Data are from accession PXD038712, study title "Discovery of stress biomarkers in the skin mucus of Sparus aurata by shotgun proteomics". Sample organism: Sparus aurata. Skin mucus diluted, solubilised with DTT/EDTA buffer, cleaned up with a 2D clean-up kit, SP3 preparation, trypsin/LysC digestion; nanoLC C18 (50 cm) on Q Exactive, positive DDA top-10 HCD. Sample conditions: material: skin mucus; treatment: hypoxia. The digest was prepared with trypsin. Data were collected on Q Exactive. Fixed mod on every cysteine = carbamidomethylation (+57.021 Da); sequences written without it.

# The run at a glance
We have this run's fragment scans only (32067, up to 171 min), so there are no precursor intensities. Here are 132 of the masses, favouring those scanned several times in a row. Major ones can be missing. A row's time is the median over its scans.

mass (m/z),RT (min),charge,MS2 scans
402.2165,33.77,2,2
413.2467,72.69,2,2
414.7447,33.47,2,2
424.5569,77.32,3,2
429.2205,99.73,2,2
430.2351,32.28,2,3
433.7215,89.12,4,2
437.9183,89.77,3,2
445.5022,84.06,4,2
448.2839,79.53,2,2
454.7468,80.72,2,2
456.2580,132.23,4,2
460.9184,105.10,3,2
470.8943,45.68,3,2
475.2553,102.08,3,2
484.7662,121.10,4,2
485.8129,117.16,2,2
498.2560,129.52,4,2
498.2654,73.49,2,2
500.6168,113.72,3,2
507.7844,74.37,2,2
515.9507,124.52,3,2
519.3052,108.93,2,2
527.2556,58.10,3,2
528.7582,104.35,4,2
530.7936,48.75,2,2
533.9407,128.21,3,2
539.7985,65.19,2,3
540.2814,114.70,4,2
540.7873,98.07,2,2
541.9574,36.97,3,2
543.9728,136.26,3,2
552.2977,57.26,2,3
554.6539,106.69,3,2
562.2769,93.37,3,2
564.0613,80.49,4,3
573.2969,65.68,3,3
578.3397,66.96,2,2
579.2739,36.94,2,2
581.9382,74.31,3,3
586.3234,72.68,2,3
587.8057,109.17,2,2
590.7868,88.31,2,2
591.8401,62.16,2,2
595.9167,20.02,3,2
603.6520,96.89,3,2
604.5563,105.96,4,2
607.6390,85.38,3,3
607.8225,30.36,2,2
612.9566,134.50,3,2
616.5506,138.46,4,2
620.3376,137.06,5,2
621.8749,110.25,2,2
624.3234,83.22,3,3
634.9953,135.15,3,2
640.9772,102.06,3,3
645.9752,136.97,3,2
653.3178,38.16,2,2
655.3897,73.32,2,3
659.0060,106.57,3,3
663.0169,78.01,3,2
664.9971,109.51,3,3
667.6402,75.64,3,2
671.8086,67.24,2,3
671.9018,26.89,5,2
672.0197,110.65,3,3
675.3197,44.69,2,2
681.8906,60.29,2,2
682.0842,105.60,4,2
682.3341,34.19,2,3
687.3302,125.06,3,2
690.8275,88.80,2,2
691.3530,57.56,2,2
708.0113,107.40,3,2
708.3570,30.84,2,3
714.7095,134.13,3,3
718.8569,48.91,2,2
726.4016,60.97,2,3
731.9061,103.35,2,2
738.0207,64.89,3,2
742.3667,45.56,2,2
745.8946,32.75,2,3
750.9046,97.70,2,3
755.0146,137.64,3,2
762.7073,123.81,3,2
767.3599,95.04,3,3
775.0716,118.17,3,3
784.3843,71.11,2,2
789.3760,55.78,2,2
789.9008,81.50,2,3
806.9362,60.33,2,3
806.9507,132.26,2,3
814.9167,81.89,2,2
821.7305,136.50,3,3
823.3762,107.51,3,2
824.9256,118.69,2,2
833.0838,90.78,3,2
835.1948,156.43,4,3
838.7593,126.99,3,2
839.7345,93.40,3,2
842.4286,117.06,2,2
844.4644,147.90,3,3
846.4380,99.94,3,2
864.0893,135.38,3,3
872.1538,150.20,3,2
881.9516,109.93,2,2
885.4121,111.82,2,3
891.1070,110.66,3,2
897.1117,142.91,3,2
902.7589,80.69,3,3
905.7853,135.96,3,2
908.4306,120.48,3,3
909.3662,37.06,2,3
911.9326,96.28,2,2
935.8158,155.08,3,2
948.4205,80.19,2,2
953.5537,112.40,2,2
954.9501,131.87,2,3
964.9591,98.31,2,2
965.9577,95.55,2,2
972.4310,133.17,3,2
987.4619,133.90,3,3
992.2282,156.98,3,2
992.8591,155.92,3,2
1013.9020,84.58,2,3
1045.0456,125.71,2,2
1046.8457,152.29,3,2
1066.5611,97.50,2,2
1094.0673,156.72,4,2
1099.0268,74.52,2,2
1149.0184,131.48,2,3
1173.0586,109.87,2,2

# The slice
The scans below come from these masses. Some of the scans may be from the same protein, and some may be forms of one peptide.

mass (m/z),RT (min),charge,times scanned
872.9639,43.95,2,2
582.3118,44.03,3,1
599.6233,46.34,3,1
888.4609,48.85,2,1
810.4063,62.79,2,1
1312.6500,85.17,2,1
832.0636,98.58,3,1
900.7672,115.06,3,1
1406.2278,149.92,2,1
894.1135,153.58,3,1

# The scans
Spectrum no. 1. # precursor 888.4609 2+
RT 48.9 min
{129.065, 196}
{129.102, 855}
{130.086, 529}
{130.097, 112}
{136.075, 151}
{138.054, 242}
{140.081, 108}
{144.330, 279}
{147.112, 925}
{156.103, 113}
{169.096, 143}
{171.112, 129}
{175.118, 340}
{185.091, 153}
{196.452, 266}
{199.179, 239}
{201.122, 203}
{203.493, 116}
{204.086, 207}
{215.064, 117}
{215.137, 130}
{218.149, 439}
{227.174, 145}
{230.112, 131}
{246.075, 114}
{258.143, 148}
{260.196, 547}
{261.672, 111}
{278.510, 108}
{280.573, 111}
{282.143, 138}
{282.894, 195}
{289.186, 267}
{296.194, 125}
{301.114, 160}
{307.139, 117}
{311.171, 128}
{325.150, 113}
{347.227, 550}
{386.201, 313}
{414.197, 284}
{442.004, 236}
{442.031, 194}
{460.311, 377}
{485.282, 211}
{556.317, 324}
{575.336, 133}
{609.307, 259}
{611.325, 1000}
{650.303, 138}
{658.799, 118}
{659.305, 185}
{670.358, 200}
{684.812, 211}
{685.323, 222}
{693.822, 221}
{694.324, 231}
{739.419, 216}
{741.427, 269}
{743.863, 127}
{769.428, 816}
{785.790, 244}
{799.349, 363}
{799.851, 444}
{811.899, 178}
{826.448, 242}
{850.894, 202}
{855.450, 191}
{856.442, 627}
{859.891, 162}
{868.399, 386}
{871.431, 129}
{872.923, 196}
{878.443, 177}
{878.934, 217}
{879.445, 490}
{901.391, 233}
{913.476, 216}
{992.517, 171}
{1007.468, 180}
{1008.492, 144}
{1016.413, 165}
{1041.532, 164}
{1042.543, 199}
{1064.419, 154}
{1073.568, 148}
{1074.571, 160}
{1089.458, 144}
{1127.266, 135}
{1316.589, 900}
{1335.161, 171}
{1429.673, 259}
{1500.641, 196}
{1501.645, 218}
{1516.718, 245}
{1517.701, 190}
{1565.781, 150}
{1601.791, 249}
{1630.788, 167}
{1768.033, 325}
First choice: RAASVANVGSQCDLSLK
Reliability: very high, 99%
Peak annotations: 129.102 y(1)-H2O+; 130.086 y(1)-NH3+; 147.112 y(1)+; 230.112 int(AAS); 258.143 int(ASV); 260.196 y(2)+; 347.227 y(3)+; 460.311 y(4)+; 485.282 b(5)+; 556.317 b(6)+; 575.336 y(5)+; 658.799 b(13)++; 659.305 b(13)++ iso1; 670.358 b(7)+; 741.427 a(8)+; 769.428 b(8)+; 826.448 b(9)+; 879.445 precursor-H2O++; 913.476 b(10)+; 1007.468 y(9)+; 1041.532 b(11)+; 1042.543 b(11)+ iso1; 1316.589 b(13)+; 1429.673 b(14)+; 1516.718 b(15)+; 1601.791 y(16)-H2O+

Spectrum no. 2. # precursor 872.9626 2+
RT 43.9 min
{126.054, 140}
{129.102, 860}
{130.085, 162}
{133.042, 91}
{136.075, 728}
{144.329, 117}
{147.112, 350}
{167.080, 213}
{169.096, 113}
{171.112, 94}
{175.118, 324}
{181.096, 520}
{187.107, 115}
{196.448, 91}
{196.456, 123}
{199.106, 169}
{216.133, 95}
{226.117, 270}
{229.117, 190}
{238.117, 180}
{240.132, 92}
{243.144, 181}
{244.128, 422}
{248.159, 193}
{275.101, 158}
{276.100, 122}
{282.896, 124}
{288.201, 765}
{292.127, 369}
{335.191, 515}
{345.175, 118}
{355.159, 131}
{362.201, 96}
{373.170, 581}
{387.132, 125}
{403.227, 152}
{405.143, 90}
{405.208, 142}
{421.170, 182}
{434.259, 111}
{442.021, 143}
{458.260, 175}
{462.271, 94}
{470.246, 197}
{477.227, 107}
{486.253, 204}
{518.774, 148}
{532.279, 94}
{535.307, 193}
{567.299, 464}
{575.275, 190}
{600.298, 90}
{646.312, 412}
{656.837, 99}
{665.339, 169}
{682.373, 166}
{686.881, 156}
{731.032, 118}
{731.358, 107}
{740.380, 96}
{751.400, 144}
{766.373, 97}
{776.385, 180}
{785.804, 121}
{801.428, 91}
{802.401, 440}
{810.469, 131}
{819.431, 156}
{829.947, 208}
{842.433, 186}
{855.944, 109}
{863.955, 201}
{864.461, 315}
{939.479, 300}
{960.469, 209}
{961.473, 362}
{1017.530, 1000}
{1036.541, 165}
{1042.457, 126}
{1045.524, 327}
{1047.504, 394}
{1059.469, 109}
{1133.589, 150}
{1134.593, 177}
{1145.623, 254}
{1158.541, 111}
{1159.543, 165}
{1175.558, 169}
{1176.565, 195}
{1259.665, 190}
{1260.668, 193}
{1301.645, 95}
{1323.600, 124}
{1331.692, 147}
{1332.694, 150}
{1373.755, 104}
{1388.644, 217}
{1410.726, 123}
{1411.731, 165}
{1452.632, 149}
First choice: SGVELNKPTHFTVSTK
Reliability: very high, 99%
Peak annotations: 129.102 y(1)-H2O+; 130.085 y(1)-NH3+; 147.112 y(1)+; 216.133 a(3)+; 226.117 b(3)-H2O+; 244.128 b(3)+; 248.159 y(2)+; 335.191 y(3)+; 345.175 a(4)+; 355.159 b(4)-H2O+; 373.170 b(4)+; 434.259 y(4)+; 458.260 a(5)+; 486.253 b(5)+; 532.279 b(10)++; 535.307 y(5)+; 600.298 b(6)+; 682.373 y(6)+; 686.881 y(12)++; 740.380 b(14)-H2O++; 751.400 y(13)++; 801.428 y(7)-H2O+; 802.401 y(7)-NH3+; 819.431 y(7)+; 863.955 precursor-H2O++; 864.461 precursor-H2O++ iso1; 1017.530 y(9)+; 1145.623 y(10)+; 1259.665 y(11)+; 1260.668 y(11)+ iso1; 1410.726 b(13)+; 1411.731 b(13)+ iso1
Likely co-fragmented peptide: YQEM[Oxidation]QSSAGVAGDDLR/2 at m/z 871.89, with 175.118 y(1)+; 288.201 y(2)+; 292.127 b(2)+; 403.227 y(3)+; 421.170 b(3)+; 575.275 y(5)+; 646.312 y(6)+; 960.469 y(10)+; 1047.504 y(11)+; 1175.558 y(12)+

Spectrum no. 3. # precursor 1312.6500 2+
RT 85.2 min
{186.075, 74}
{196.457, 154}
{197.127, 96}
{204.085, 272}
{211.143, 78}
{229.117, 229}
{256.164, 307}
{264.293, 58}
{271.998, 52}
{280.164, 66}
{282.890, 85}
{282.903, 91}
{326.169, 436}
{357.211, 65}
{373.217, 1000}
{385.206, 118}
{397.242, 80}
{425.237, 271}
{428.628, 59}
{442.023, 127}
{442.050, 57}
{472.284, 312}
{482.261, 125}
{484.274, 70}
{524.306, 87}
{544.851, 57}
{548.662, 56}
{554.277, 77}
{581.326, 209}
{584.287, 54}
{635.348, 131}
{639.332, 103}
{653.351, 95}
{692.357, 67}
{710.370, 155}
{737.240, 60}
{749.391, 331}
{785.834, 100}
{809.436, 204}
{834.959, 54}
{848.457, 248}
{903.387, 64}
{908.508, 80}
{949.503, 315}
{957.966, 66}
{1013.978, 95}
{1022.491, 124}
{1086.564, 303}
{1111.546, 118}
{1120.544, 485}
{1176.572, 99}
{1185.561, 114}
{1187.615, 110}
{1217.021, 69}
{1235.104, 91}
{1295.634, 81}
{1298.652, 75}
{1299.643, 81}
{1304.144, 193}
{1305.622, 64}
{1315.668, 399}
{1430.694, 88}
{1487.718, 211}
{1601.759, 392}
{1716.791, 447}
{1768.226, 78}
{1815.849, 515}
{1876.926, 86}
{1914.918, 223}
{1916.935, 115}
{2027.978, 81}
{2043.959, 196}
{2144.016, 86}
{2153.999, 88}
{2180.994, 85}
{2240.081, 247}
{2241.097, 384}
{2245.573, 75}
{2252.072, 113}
First choice: GVVEPVEVVDNGDQTHTVNYVPTR
Reliability: very high, 99%
Peak annotations: 197.127 int(PV); 229.117 int(VE); 256.164 b(3)+; 326.169 int(VEP); 357.211 a(4)+; 373.217 y(3)+; 385.206 b(4)+; 425.237 int(VVEP); 472.284 y(4)+; 482.261 b(5)+; 524.306 int(PVEVV); 581.326 b(6)+; 635.348 y(5)+; 639.332 int(PVEVVD); 692.357 b(7)-H2O+; 710.370 b(7)+; 749.391 y(6)+; 809.436 b(8)+; 848.457 y(7)+; 908.508 b(9)+; 949.503 y(8)+; 957.966 y(17)++; 1013.978 y(18)-NH3++; 1022.491 y(18)++; 1086.564 y(9)+; 1111.546 y(20)-H2O++; 1120.544 y(20)++; 1187.615 y(10)+; 1298.652 y(11)-NH3+; 1315.668 y(11)+; 1430.694 y(12)+; 1487.718 y(13)+; 1601.759 y(14)+; 1716.791 y(15)+; 1815.849 y(16)+; 1914.918 y(17)+; 2043.959 y(18)+; 2240.081 y(20)+; 2241.097 y(20)+ iso1; 2252.072 b(21)+

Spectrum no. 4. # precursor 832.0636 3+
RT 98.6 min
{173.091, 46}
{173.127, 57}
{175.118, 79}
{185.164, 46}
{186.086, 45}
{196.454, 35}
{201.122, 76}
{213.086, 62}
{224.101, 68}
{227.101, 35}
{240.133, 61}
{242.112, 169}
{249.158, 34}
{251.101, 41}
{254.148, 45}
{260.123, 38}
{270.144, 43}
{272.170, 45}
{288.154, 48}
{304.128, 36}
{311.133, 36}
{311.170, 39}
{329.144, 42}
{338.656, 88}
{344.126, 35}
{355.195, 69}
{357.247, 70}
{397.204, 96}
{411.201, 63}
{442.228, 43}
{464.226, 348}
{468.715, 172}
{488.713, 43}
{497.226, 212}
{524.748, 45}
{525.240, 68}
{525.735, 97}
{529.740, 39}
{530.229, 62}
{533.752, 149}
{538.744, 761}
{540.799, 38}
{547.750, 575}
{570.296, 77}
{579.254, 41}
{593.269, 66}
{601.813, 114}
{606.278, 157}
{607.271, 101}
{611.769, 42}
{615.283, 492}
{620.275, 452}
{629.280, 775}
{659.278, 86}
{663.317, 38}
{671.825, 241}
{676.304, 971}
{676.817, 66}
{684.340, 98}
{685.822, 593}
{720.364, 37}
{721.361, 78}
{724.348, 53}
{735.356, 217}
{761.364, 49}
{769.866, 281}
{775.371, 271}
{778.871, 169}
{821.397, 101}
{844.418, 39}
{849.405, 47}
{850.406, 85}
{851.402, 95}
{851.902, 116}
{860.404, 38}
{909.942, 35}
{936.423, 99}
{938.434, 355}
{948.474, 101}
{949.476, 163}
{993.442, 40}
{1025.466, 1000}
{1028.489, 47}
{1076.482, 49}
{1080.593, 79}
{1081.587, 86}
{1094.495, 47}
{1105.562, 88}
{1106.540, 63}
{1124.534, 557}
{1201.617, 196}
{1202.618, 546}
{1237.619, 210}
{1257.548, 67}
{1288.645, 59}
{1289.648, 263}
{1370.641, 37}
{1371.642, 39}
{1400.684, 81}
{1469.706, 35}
First choice: ANIRDNHDGTYLVSYVPDMTGR
Reliability: very high, 99%
Peak annotations: 175.118 y(1)+; 186.086 b(2)+; 213.086 int(PD); 224.101 y(4)-NH3++; 251.101 int(SY); 338.656 y(6)++; 344.126 int(PDM); 411.201 b(7)++; 464.226 y(4)+; 468.715 b(8)++; 488.713 b(9)-NH3++; 497.226 b(9)++; 538.744 b(10)-H2O++; 547.750 b(10)++; 570.296 b(5)+; 579.254 y(5)+; 620.275 b(11)-H2O++; 629.280 b(11)++; 659.278 y(6)-NH3+; 676.304 y(6)+; 676.817 b(12)-H2O++; 684.340 b(6)+; 685.822 b(12)++; 735.356 b(13)++; 769.866 b(14)-H2O++; 775.371 y(7)+; 778.871 b(14)++; 821.397 b(7)+; 851.402 b(15)-H2O++; 851.902 b(15)-H2O++ iso1; 860.404 b(15)++; 909.942 b(16)++; 936.423 b(8)+; 938.434 y(8)+; 993.442 b(9)+; 1025.466 y(9)+; 1076.482 b(10)-H2O+; 1094.495 b(10)+; 1124.534 y(10)+; 1237.619 y(11)+; 1257.548 b(11)+; 1370.641 b(12)+; 1371.642 b(12)+ iso1; 1400.684 y(12)+; 1469.706 b(13)+

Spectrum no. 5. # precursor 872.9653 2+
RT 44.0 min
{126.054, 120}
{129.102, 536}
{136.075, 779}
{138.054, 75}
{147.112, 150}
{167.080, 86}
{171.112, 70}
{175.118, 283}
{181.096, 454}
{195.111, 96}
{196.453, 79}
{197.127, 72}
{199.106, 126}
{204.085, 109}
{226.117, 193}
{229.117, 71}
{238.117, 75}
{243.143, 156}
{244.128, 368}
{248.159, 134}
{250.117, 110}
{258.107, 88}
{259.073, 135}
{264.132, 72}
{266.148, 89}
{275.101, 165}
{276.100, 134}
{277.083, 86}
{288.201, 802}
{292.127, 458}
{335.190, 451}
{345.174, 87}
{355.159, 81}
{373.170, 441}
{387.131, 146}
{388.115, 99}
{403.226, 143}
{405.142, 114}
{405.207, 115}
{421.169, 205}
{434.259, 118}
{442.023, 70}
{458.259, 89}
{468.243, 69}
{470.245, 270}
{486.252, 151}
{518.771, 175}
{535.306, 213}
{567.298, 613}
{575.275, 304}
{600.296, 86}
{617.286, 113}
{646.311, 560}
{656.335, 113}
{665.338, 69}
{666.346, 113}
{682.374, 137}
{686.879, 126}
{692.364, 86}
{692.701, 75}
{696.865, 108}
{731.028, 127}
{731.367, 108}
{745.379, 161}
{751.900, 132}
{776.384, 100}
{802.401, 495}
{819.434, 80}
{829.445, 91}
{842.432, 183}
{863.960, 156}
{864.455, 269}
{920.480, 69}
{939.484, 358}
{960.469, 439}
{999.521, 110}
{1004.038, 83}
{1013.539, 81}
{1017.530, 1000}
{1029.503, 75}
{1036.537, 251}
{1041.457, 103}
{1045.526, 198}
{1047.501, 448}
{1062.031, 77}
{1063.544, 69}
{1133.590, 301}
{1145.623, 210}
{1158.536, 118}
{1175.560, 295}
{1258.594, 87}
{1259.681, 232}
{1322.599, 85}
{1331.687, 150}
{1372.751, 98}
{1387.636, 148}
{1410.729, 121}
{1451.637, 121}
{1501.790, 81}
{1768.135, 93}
The same precursor as scan 2 and at about the same time. The peaks in common include scan 2's y(3)+, y(4)+, y(5)+, y(6)+, y(7)+, y(9)+, y(10)+ and y(12)++.
First choice: SGVELNKPTHFTVSTK
Reliability: very high, 99%
Peak annotations: 129.102 y(1)-H2O+; 147.112 y(1)+; 226.117 b(3)-H2O+; 244.128 b(3)+; 248.159 y(2)+; 335.190 y(3)+; 345.174 a(4)+; 355.159 b(4)-H2O+; 373.170 b(4)+; 434.259 y(4)+; 458.259 a(5)+; 468.243 b(5)-H2O+; 486.252 b(5)+; 535.306 y(5)+; 600.296 b(6)+; 656.335 b(12)++; 682.374 y(6)+; 686.879 y(12)++; 696.865 b(13)-H2O++; 802.401 y(7)-NH3+; 819.434 y(7)+; 829.445 y(15)++; 863.960 precursor-H2O++; 864.455 precursor-NH3++; 920.480 y(8)+; 999.521 y(9)-H2O+; 1017.530 y(9)+; 1063.544 b(10)+; 1145.623 y(10)+; 1372.751 y(12)+; 1410.729 b(13)+; 1501.790 y(13)+
Likely co-fragmented peptide: YQEM[Oxidation]QSSAGVAGDDLR/2 at m/z 871.89, with 175.118 y(1)+; 288.201 y(2)+; 292.127 b(2)+; 403.226 y(3)+; 421.169 b(3)+; 575.275 y(5)+; 646.311 y(6)+; 745.379 y(7)+; 960.469 y(10)+; 1047.501 y(11)+; 1175.560 y(12)+; 1322.599 y(13)+; 1451.637 y(14)+

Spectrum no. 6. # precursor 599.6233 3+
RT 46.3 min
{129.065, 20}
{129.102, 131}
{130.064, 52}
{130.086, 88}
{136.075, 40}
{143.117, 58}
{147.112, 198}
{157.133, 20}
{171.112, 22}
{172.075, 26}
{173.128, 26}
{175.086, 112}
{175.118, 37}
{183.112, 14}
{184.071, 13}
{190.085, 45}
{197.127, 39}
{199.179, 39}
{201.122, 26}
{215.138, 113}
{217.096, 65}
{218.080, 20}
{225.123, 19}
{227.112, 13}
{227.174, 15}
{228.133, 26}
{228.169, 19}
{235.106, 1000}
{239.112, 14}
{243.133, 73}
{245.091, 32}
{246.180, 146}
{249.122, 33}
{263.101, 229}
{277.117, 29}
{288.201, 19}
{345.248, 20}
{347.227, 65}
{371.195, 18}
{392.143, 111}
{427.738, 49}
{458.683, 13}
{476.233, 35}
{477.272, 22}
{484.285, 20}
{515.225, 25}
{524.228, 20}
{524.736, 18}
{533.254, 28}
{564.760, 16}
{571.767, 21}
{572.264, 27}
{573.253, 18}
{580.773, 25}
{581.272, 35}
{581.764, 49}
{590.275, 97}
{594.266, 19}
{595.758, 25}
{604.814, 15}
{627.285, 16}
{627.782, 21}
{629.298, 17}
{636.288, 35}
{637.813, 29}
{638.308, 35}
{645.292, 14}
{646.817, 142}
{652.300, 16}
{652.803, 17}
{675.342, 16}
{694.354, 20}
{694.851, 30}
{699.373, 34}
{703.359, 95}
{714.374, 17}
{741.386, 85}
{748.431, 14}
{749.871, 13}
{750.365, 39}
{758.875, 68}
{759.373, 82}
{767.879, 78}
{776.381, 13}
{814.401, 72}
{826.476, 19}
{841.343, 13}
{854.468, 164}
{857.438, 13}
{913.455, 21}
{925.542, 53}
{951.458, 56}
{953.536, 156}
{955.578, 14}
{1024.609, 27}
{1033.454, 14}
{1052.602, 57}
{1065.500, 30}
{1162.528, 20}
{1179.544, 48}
First choice: DFEIINNHDNTHTVK
Reliability: very high, 99%
Peak annotations: 129.102 y(1)-H2O+; 130.086 y(1)-NH3+; 147.112 y(1)+; 173.128 int(TV-CO); 183.112 int(TV-H2O); 199.179 int(II-CO); 201.122 int(TV); 215.138 int(EI-CO); 225.123 int(EI-H2O); 227.174 int(II); 228.133 int(IN); 228.169 y(2)-H2O+; 235.106 a(2)+; 239.112 int(TH); 243.133 int(EI); 245.091 b(2)-H2O+; 246.180 y(2)+; 249.122 int(FE-CO); 263.101 b(2)+; 277.117 int(FE); 347.227 y(3)+; 392.143 b(3)+; 476.233 y(8)++; 484.285 y(4)+; 524.736 y(9)-NH3++; 533.254 y(9)++; 581.272 y(10)-H2O++; 581.764 y(10)-NH3++; 590.275 y(10)++; 637.813 y(11)-H2O++; 638.308 y(11)-NH3++; 646.817 y(11)++; 694.354 y(12)-H2O++; 694.851 y(12)-NH3++; 699.373 y(6)+; 703.359 y(12)++; 758.875 y(13)-H2O++; 759.373 y(13)-NH3++; 767.879 y(13)++; 814.401 y(7)+; 951.458 y(8)+; 1065.500 y(9)+; 1179.544 y(10)+
Likely co-fragmented peptide: SRLESPALVVK/2 at m/z 599.86, with 345.248 y(3)+; 741.386 b(7)+; 854.468 b(8)+; 953.536 b(9)+; 955.578 y(9)+; 1052.602 b(10)+

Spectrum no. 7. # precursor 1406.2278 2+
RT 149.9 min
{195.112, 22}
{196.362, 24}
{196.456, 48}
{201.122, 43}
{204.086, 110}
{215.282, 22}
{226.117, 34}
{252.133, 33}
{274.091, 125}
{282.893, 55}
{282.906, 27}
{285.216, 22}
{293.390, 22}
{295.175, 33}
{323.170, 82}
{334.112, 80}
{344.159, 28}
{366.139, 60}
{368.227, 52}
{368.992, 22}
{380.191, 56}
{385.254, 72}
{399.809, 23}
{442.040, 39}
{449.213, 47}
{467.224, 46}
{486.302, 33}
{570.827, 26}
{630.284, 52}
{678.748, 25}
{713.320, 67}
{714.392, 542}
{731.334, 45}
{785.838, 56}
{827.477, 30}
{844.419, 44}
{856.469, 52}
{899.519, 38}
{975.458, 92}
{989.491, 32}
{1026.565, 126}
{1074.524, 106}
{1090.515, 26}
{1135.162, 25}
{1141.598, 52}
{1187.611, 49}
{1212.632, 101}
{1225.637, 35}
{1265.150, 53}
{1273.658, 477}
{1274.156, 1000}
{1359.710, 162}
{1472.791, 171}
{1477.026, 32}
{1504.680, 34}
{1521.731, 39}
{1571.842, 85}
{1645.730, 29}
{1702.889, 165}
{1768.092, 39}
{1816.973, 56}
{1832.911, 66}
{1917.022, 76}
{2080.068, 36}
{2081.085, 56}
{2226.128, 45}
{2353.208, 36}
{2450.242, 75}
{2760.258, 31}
First choice: YTPPGAGSYTIMVLFADQAIPMTPIR isolated at M+1
Reliability: very high, 99%
Peak annotations: 195.112 int(PP); 226.117 int(PGA); 252.133 int(PPG); 323.170 int(PPGA); 344.159 b(3)-H2O+; 368.227 y(3)-NH3+; 380.191 int(PPGAG); 385.254 y(3)+; 467.224 int(PPGAGS); 486.302 y(4)+; 713.320 b(8)-H2O+; 714.392 y(6)+; 731.334 b(8)+; 827.477 y(7)+; 1026.565 y(9)+; 1090.515 b(11)-H2O+; 1141.598 y(10)+; 1212.632 y(11)+; 1265.150 y(24)-NH3++; 1273.658 y(24)++; 1274.156 y(24)++ iso1; 1359.710 y(12)+; 1472.791 y(13)+; 1571.842 y(14)+; 1702.889 y(15)+; 1917.022 y(17)+; 2080.068 y(18)+; 2081.085 y(18)+ iso1

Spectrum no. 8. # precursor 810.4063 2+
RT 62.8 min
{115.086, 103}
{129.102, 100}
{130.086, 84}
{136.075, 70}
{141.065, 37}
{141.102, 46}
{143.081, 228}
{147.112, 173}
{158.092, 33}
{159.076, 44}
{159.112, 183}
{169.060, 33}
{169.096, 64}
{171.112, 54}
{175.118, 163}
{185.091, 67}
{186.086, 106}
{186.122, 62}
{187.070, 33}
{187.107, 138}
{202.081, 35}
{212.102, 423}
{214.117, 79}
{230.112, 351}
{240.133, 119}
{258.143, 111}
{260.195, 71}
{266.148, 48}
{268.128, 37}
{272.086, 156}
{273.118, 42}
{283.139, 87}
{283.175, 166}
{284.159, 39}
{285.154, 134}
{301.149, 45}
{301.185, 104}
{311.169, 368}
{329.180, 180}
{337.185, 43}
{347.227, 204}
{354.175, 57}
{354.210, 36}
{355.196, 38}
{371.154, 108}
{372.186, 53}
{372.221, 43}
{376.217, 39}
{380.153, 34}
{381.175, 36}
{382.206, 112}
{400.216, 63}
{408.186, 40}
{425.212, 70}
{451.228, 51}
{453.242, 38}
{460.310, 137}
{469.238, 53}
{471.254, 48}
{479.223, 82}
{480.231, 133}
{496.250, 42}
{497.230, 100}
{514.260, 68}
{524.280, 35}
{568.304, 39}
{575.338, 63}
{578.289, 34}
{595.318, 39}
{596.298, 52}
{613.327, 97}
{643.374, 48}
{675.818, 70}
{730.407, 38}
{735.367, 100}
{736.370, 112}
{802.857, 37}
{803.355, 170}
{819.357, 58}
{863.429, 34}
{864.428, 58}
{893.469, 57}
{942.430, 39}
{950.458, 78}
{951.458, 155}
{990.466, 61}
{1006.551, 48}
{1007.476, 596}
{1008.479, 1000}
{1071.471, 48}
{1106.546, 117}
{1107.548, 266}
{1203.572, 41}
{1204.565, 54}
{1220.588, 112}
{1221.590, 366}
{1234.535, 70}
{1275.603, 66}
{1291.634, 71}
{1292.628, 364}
Against scan 1, this peptide measures about 156.11 Da lighter. The peaks in common include that scan's y(1)+, y(2)+, y(3)+, y(4)+, y(5)+ and y(9)+. Shifted by that mass: scan 1's b(5)+ to 329.180 (b(4)+ here), b(6)+ to 400.216 (b(5)+ here), b(7)+ to 514.260 (b(6)+ here), b(8)+ to 613.327 (b(7)+ here).
First choice: AASVANVGSQCDLSLK
Reliability: very high, 99%
Peak annotations: 115.086 a(2)+; 129.102 y(1)-H2O+; 130.086 y(1)-NH3+; 143.081 b(2)+; 147.112 y(1)+; 212.102 b(3)-H2O+; 230.112 b(3)+; 240.133 int(ASV-H2O); 258.143 int(ASV); 260.195 y(2)+; 273.118 int(GSQ); 285.154 int(VAN); 301.185 a(4)+; 311.169 b(4)-H2O+; 329.180 b(4)+; 347.227 y(3)+; 372.186 int(SVAN); 372.221 a(5)+; 382.206 b(5)-H2O+; 400.216 b(5)+; 460.310 y(4)+; 496.250 b(6)-H2O+; 497.230 b(6)-NH3+; 514.260 b(6)+; 575.338 y(5)+; 595.318 b(7)-H2O+; 596.298 b(7)-NH3+; 613.327 b(7)+; 735.367 y(6)+; 863.429 y(7)+; 950.458 y(8)+; 1007.476 y(9)+; 1106.546 y(10)+; 1203.572 y(11)-NH3+; 1204.565 y(11)-NH3+ iso1; 1220.588 y(11)+; 1291.634 y(12)+

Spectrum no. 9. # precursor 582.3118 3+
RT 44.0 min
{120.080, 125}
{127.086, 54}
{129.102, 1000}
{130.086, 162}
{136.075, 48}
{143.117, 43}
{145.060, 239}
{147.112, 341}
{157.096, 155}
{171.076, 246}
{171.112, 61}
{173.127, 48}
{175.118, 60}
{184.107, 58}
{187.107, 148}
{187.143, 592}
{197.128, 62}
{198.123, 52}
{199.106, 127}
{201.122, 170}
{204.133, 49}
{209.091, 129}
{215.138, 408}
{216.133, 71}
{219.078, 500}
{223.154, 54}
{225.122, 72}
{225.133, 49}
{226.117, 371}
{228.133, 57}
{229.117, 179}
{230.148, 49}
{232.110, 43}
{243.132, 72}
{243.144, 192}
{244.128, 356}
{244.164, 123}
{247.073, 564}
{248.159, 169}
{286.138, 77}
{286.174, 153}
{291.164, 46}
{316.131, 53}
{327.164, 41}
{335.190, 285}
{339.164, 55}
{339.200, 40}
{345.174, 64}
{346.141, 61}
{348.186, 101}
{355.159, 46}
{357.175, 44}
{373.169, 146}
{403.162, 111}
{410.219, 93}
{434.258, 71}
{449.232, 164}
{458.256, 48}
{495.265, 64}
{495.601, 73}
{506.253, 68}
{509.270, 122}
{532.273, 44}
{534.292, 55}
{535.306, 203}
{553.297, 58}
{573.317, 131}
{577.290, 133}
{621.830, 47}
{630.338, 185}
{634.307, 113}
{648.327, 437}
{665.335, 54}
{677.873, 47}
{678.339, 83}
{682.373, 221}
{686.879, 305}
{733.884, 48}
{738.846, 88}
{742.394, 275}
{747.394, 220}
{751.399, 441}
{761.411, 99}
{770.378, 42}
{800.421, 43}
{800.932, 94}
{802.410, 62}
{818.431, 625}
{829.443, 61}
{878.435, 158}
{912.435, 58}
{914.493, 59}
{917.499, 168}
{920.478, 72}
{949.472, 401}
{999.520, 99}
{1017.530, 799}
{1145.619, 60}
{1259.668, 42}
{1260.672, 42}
The same neutral mass as scan 5, at another charge and at about the same time. The peaks in common include scan 5's y(4)+, y(5)+, y(6)+, y(8)+, y(9)+, y(10)+, y(12)++ and y(15)++.
First choice: SGVELNKPTHFTVSTK
Reliability: very high, 99%
Peak annotations: 120.080 F immonium; 129.102 y(1)-H2O+; 130.086 y(1)-NH3+; 145.060 b(2)+; 147.112 y(1)+; 216.133 a(3)+; 226.117 b(3)-H2O+; 230.148 y(2)-H2O+; 244.128 b(3)+; 248.159 y(2)+; 286.138 int(GVE); 335.190 y(3)+; 339.164 int(ELN-H2O); 345.174 a(4)+; 355.159 b(4)-H2O+; 357.175 int(ELN); 373.169 b(4)+; 410.219 y(7)++; 434.258 y(4)+; 509.270 y(9)++; 532.273 b(10)++; 534.292 y(14)+++; 535.306 y(5)+; 553.297 y(15)+++; 573.317 y(10)++; 621.830 y(11)-NH3++; 630.338 y(11)++; 677.873 y(12)-H2O++; 682.373 y(6)+; 686.879 y(12)++; 742.394 y(13)-H2O++; 751.399 y(13)++; 800.932 y(14)++; 802.410 y(7)-NH3+; 829.443 y(15)++; 920.478 y(8)+; 999.520 y(9)-H2O+; 1017.530 y(9)+; 1145.619 y(10)+; 1259.668 y(11)+; 1260.672 y(11)+ iso1

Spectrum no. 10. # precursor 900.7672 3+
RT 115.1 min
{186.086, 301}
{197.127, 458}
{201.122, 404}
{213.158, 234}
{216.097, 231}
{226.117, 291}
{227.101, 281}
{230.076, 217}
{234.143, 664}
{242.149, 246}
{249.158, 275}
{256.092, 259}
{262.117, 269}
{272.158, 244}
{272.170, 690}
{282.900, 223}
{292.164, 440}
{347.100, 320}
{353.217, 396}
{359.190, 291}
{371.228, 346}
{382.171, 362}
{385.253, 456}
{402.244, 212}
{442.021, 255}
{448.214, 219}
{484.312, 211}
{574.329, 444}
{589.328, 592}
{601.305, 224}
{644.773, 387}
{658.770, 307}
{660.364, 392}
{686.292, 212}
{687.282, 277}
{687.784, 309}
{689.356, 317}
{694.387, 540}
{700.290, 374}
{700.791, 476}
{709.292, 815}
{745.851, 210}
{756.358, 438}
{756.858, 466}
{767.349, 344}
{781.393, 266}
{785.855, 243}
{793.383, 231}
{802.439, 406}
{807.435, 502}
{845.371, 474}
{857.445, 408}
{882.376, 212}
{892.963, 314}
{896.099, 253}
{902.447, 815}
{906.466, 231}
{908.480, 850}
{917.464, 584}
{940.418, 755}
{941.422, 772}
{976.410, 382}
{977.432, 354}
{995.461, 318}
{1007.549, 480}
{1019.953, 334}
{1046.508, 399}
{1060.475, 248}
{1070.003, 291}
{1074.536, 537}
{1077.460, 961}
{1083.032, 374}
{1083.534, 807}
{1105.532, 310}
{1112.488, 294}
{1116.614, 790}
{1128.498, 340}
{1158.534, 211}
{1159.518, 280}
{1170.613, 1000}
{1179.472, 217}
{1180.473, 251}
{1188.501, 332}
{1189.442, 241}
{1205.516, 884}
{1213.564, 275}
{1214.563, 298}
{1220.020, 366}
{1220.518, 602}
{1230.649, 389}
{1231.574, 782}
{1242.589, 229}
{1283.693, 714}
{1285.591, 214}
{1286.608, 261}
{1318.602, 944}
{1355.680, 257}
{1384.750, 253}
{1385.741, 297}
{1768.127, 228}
First choice: CTYKPTMEGQ[Ammonia-loss]HTIYVTFAGGQISK
Reliability: moderate, 70%
Peak annotations: 186.086 int(AGG); 234.143 y(2)+; 589.328 y(6)+; 658.770 b(11)++; 660.364 y(7)+; 700.290 b(12)-H2O++; 700.791 b(12)-NH3++; 709.292 b(12)++; 807.435 y(8)+; 882.376 b(7)+; 908.480 y(9)+; 1007.549 y(10)+; 1170.613 y(11)+; 1179.472 b(10)+; 1180.473 b(10)+ iso1; 1283.693 y(12)+; 1384.750 y(13)+

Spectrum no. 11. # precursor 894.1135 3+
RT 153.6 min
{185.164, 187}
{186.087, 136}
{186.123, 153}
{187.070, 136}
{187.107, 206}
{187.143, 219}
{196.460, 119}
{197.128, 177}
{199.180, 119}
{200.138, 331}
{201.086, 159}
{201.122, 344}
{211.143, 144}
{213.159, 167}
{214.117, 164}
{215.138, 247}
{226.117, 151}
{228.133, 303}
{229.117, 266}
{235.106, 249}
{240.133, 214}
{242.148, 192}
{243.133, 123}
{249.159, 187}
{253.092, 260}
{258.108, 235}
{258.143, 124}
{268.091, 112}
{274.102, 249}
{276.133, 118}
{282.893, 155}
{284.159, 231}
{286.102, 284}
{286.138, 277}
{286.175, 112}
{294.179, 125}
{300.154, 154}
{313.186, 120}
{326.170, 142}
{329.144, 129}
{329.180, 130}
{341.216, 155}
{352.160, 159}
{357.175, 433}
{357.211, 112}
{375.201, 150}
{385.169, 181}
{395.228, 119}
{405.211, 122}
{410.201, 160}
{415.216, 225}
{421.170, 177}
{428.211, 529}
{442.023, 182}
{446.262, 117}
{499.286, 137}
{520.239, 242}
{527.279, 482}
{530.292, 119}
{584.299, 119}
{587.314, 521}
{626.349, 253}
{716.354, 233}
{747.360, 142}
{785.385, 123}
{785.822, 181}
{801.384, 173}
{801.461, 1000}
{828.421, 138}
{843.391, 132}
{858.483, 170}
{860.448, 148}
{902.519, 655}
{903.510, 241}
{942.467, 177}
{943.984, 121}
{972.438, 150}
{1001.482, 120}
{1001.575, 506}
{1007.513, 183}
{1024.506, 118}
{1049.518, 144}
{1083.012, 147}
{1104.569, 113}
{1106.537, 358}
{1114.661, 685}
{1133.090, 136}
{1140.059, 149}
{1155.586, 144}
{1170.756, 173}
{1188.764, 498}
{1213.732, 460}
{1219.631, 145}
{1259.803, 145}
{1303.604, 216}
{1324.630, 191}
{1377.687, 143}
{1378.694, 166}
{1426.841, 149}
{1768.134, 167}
First choice: SADFVVEAVGDNVGTLGFSVEGPSQAK
Reliability: high, 90%
Peak annotations: 200.138 y(2)-H2O+; 201.122 y(2)-NH3+; 274.102 b(3)+; 329.180 y(3)-NH3+; 421.170 b(4)+; 520.239 b(5)+; 530.292 y(5)+; 587.314 y(6)+; 716.354 y(7)+; 801.384 b(8)-H2O+; 1049.518 y(10)+; 1106.537 y(11)+; 1219.631 y(12)+; 1303.604 b(13)+; 1377.687 y(14)+; 1378.694 y(14)+ iso1

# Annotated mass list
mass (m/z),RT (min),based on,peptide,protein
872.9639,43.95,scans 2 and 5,SGVELNKPTHFTVSTK,flna
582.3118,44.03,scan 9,SGVELNKPTHFTVSTK,flna
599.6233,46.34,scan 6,DFEIINNHDNTHTVK,flna
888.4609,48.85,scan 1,RAASVANVGSQCDLSLK,flna
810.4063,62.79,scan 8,AASVANVGSQCDLSLK,flna
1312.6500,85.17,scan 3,GVVEPVEVVDNGDQTHTVNYVPTR,flna
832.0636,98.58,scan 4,ANIRDNHDGTYLVSYVPDMTGR,flna
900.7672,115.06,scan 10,CTYKPTMEGQ[Ammonia-loss]HTIYVTFAGGQISK (uncertain),"flna, if the peptide is right"
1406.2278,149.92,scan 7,YTPPGAGSYTIMVLFADQAIPMTPIR isolated at M+1,flna
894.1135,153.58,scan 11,SADFVVEAVGDNVGTLGFSVEGPSQAK,flna

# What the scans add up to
- Scans 1, 2, 3, 4, 5, 6, 7, 8, 9 and 11: 8 peptides of Filamin A (flna, A0A671TL89). These scans cover residues 595-621, 840-865, 887-902, 924-938, 1424-1447, 1526-1547 and 2066-2082 of its 2561 residues. Scan 10 may belong here too.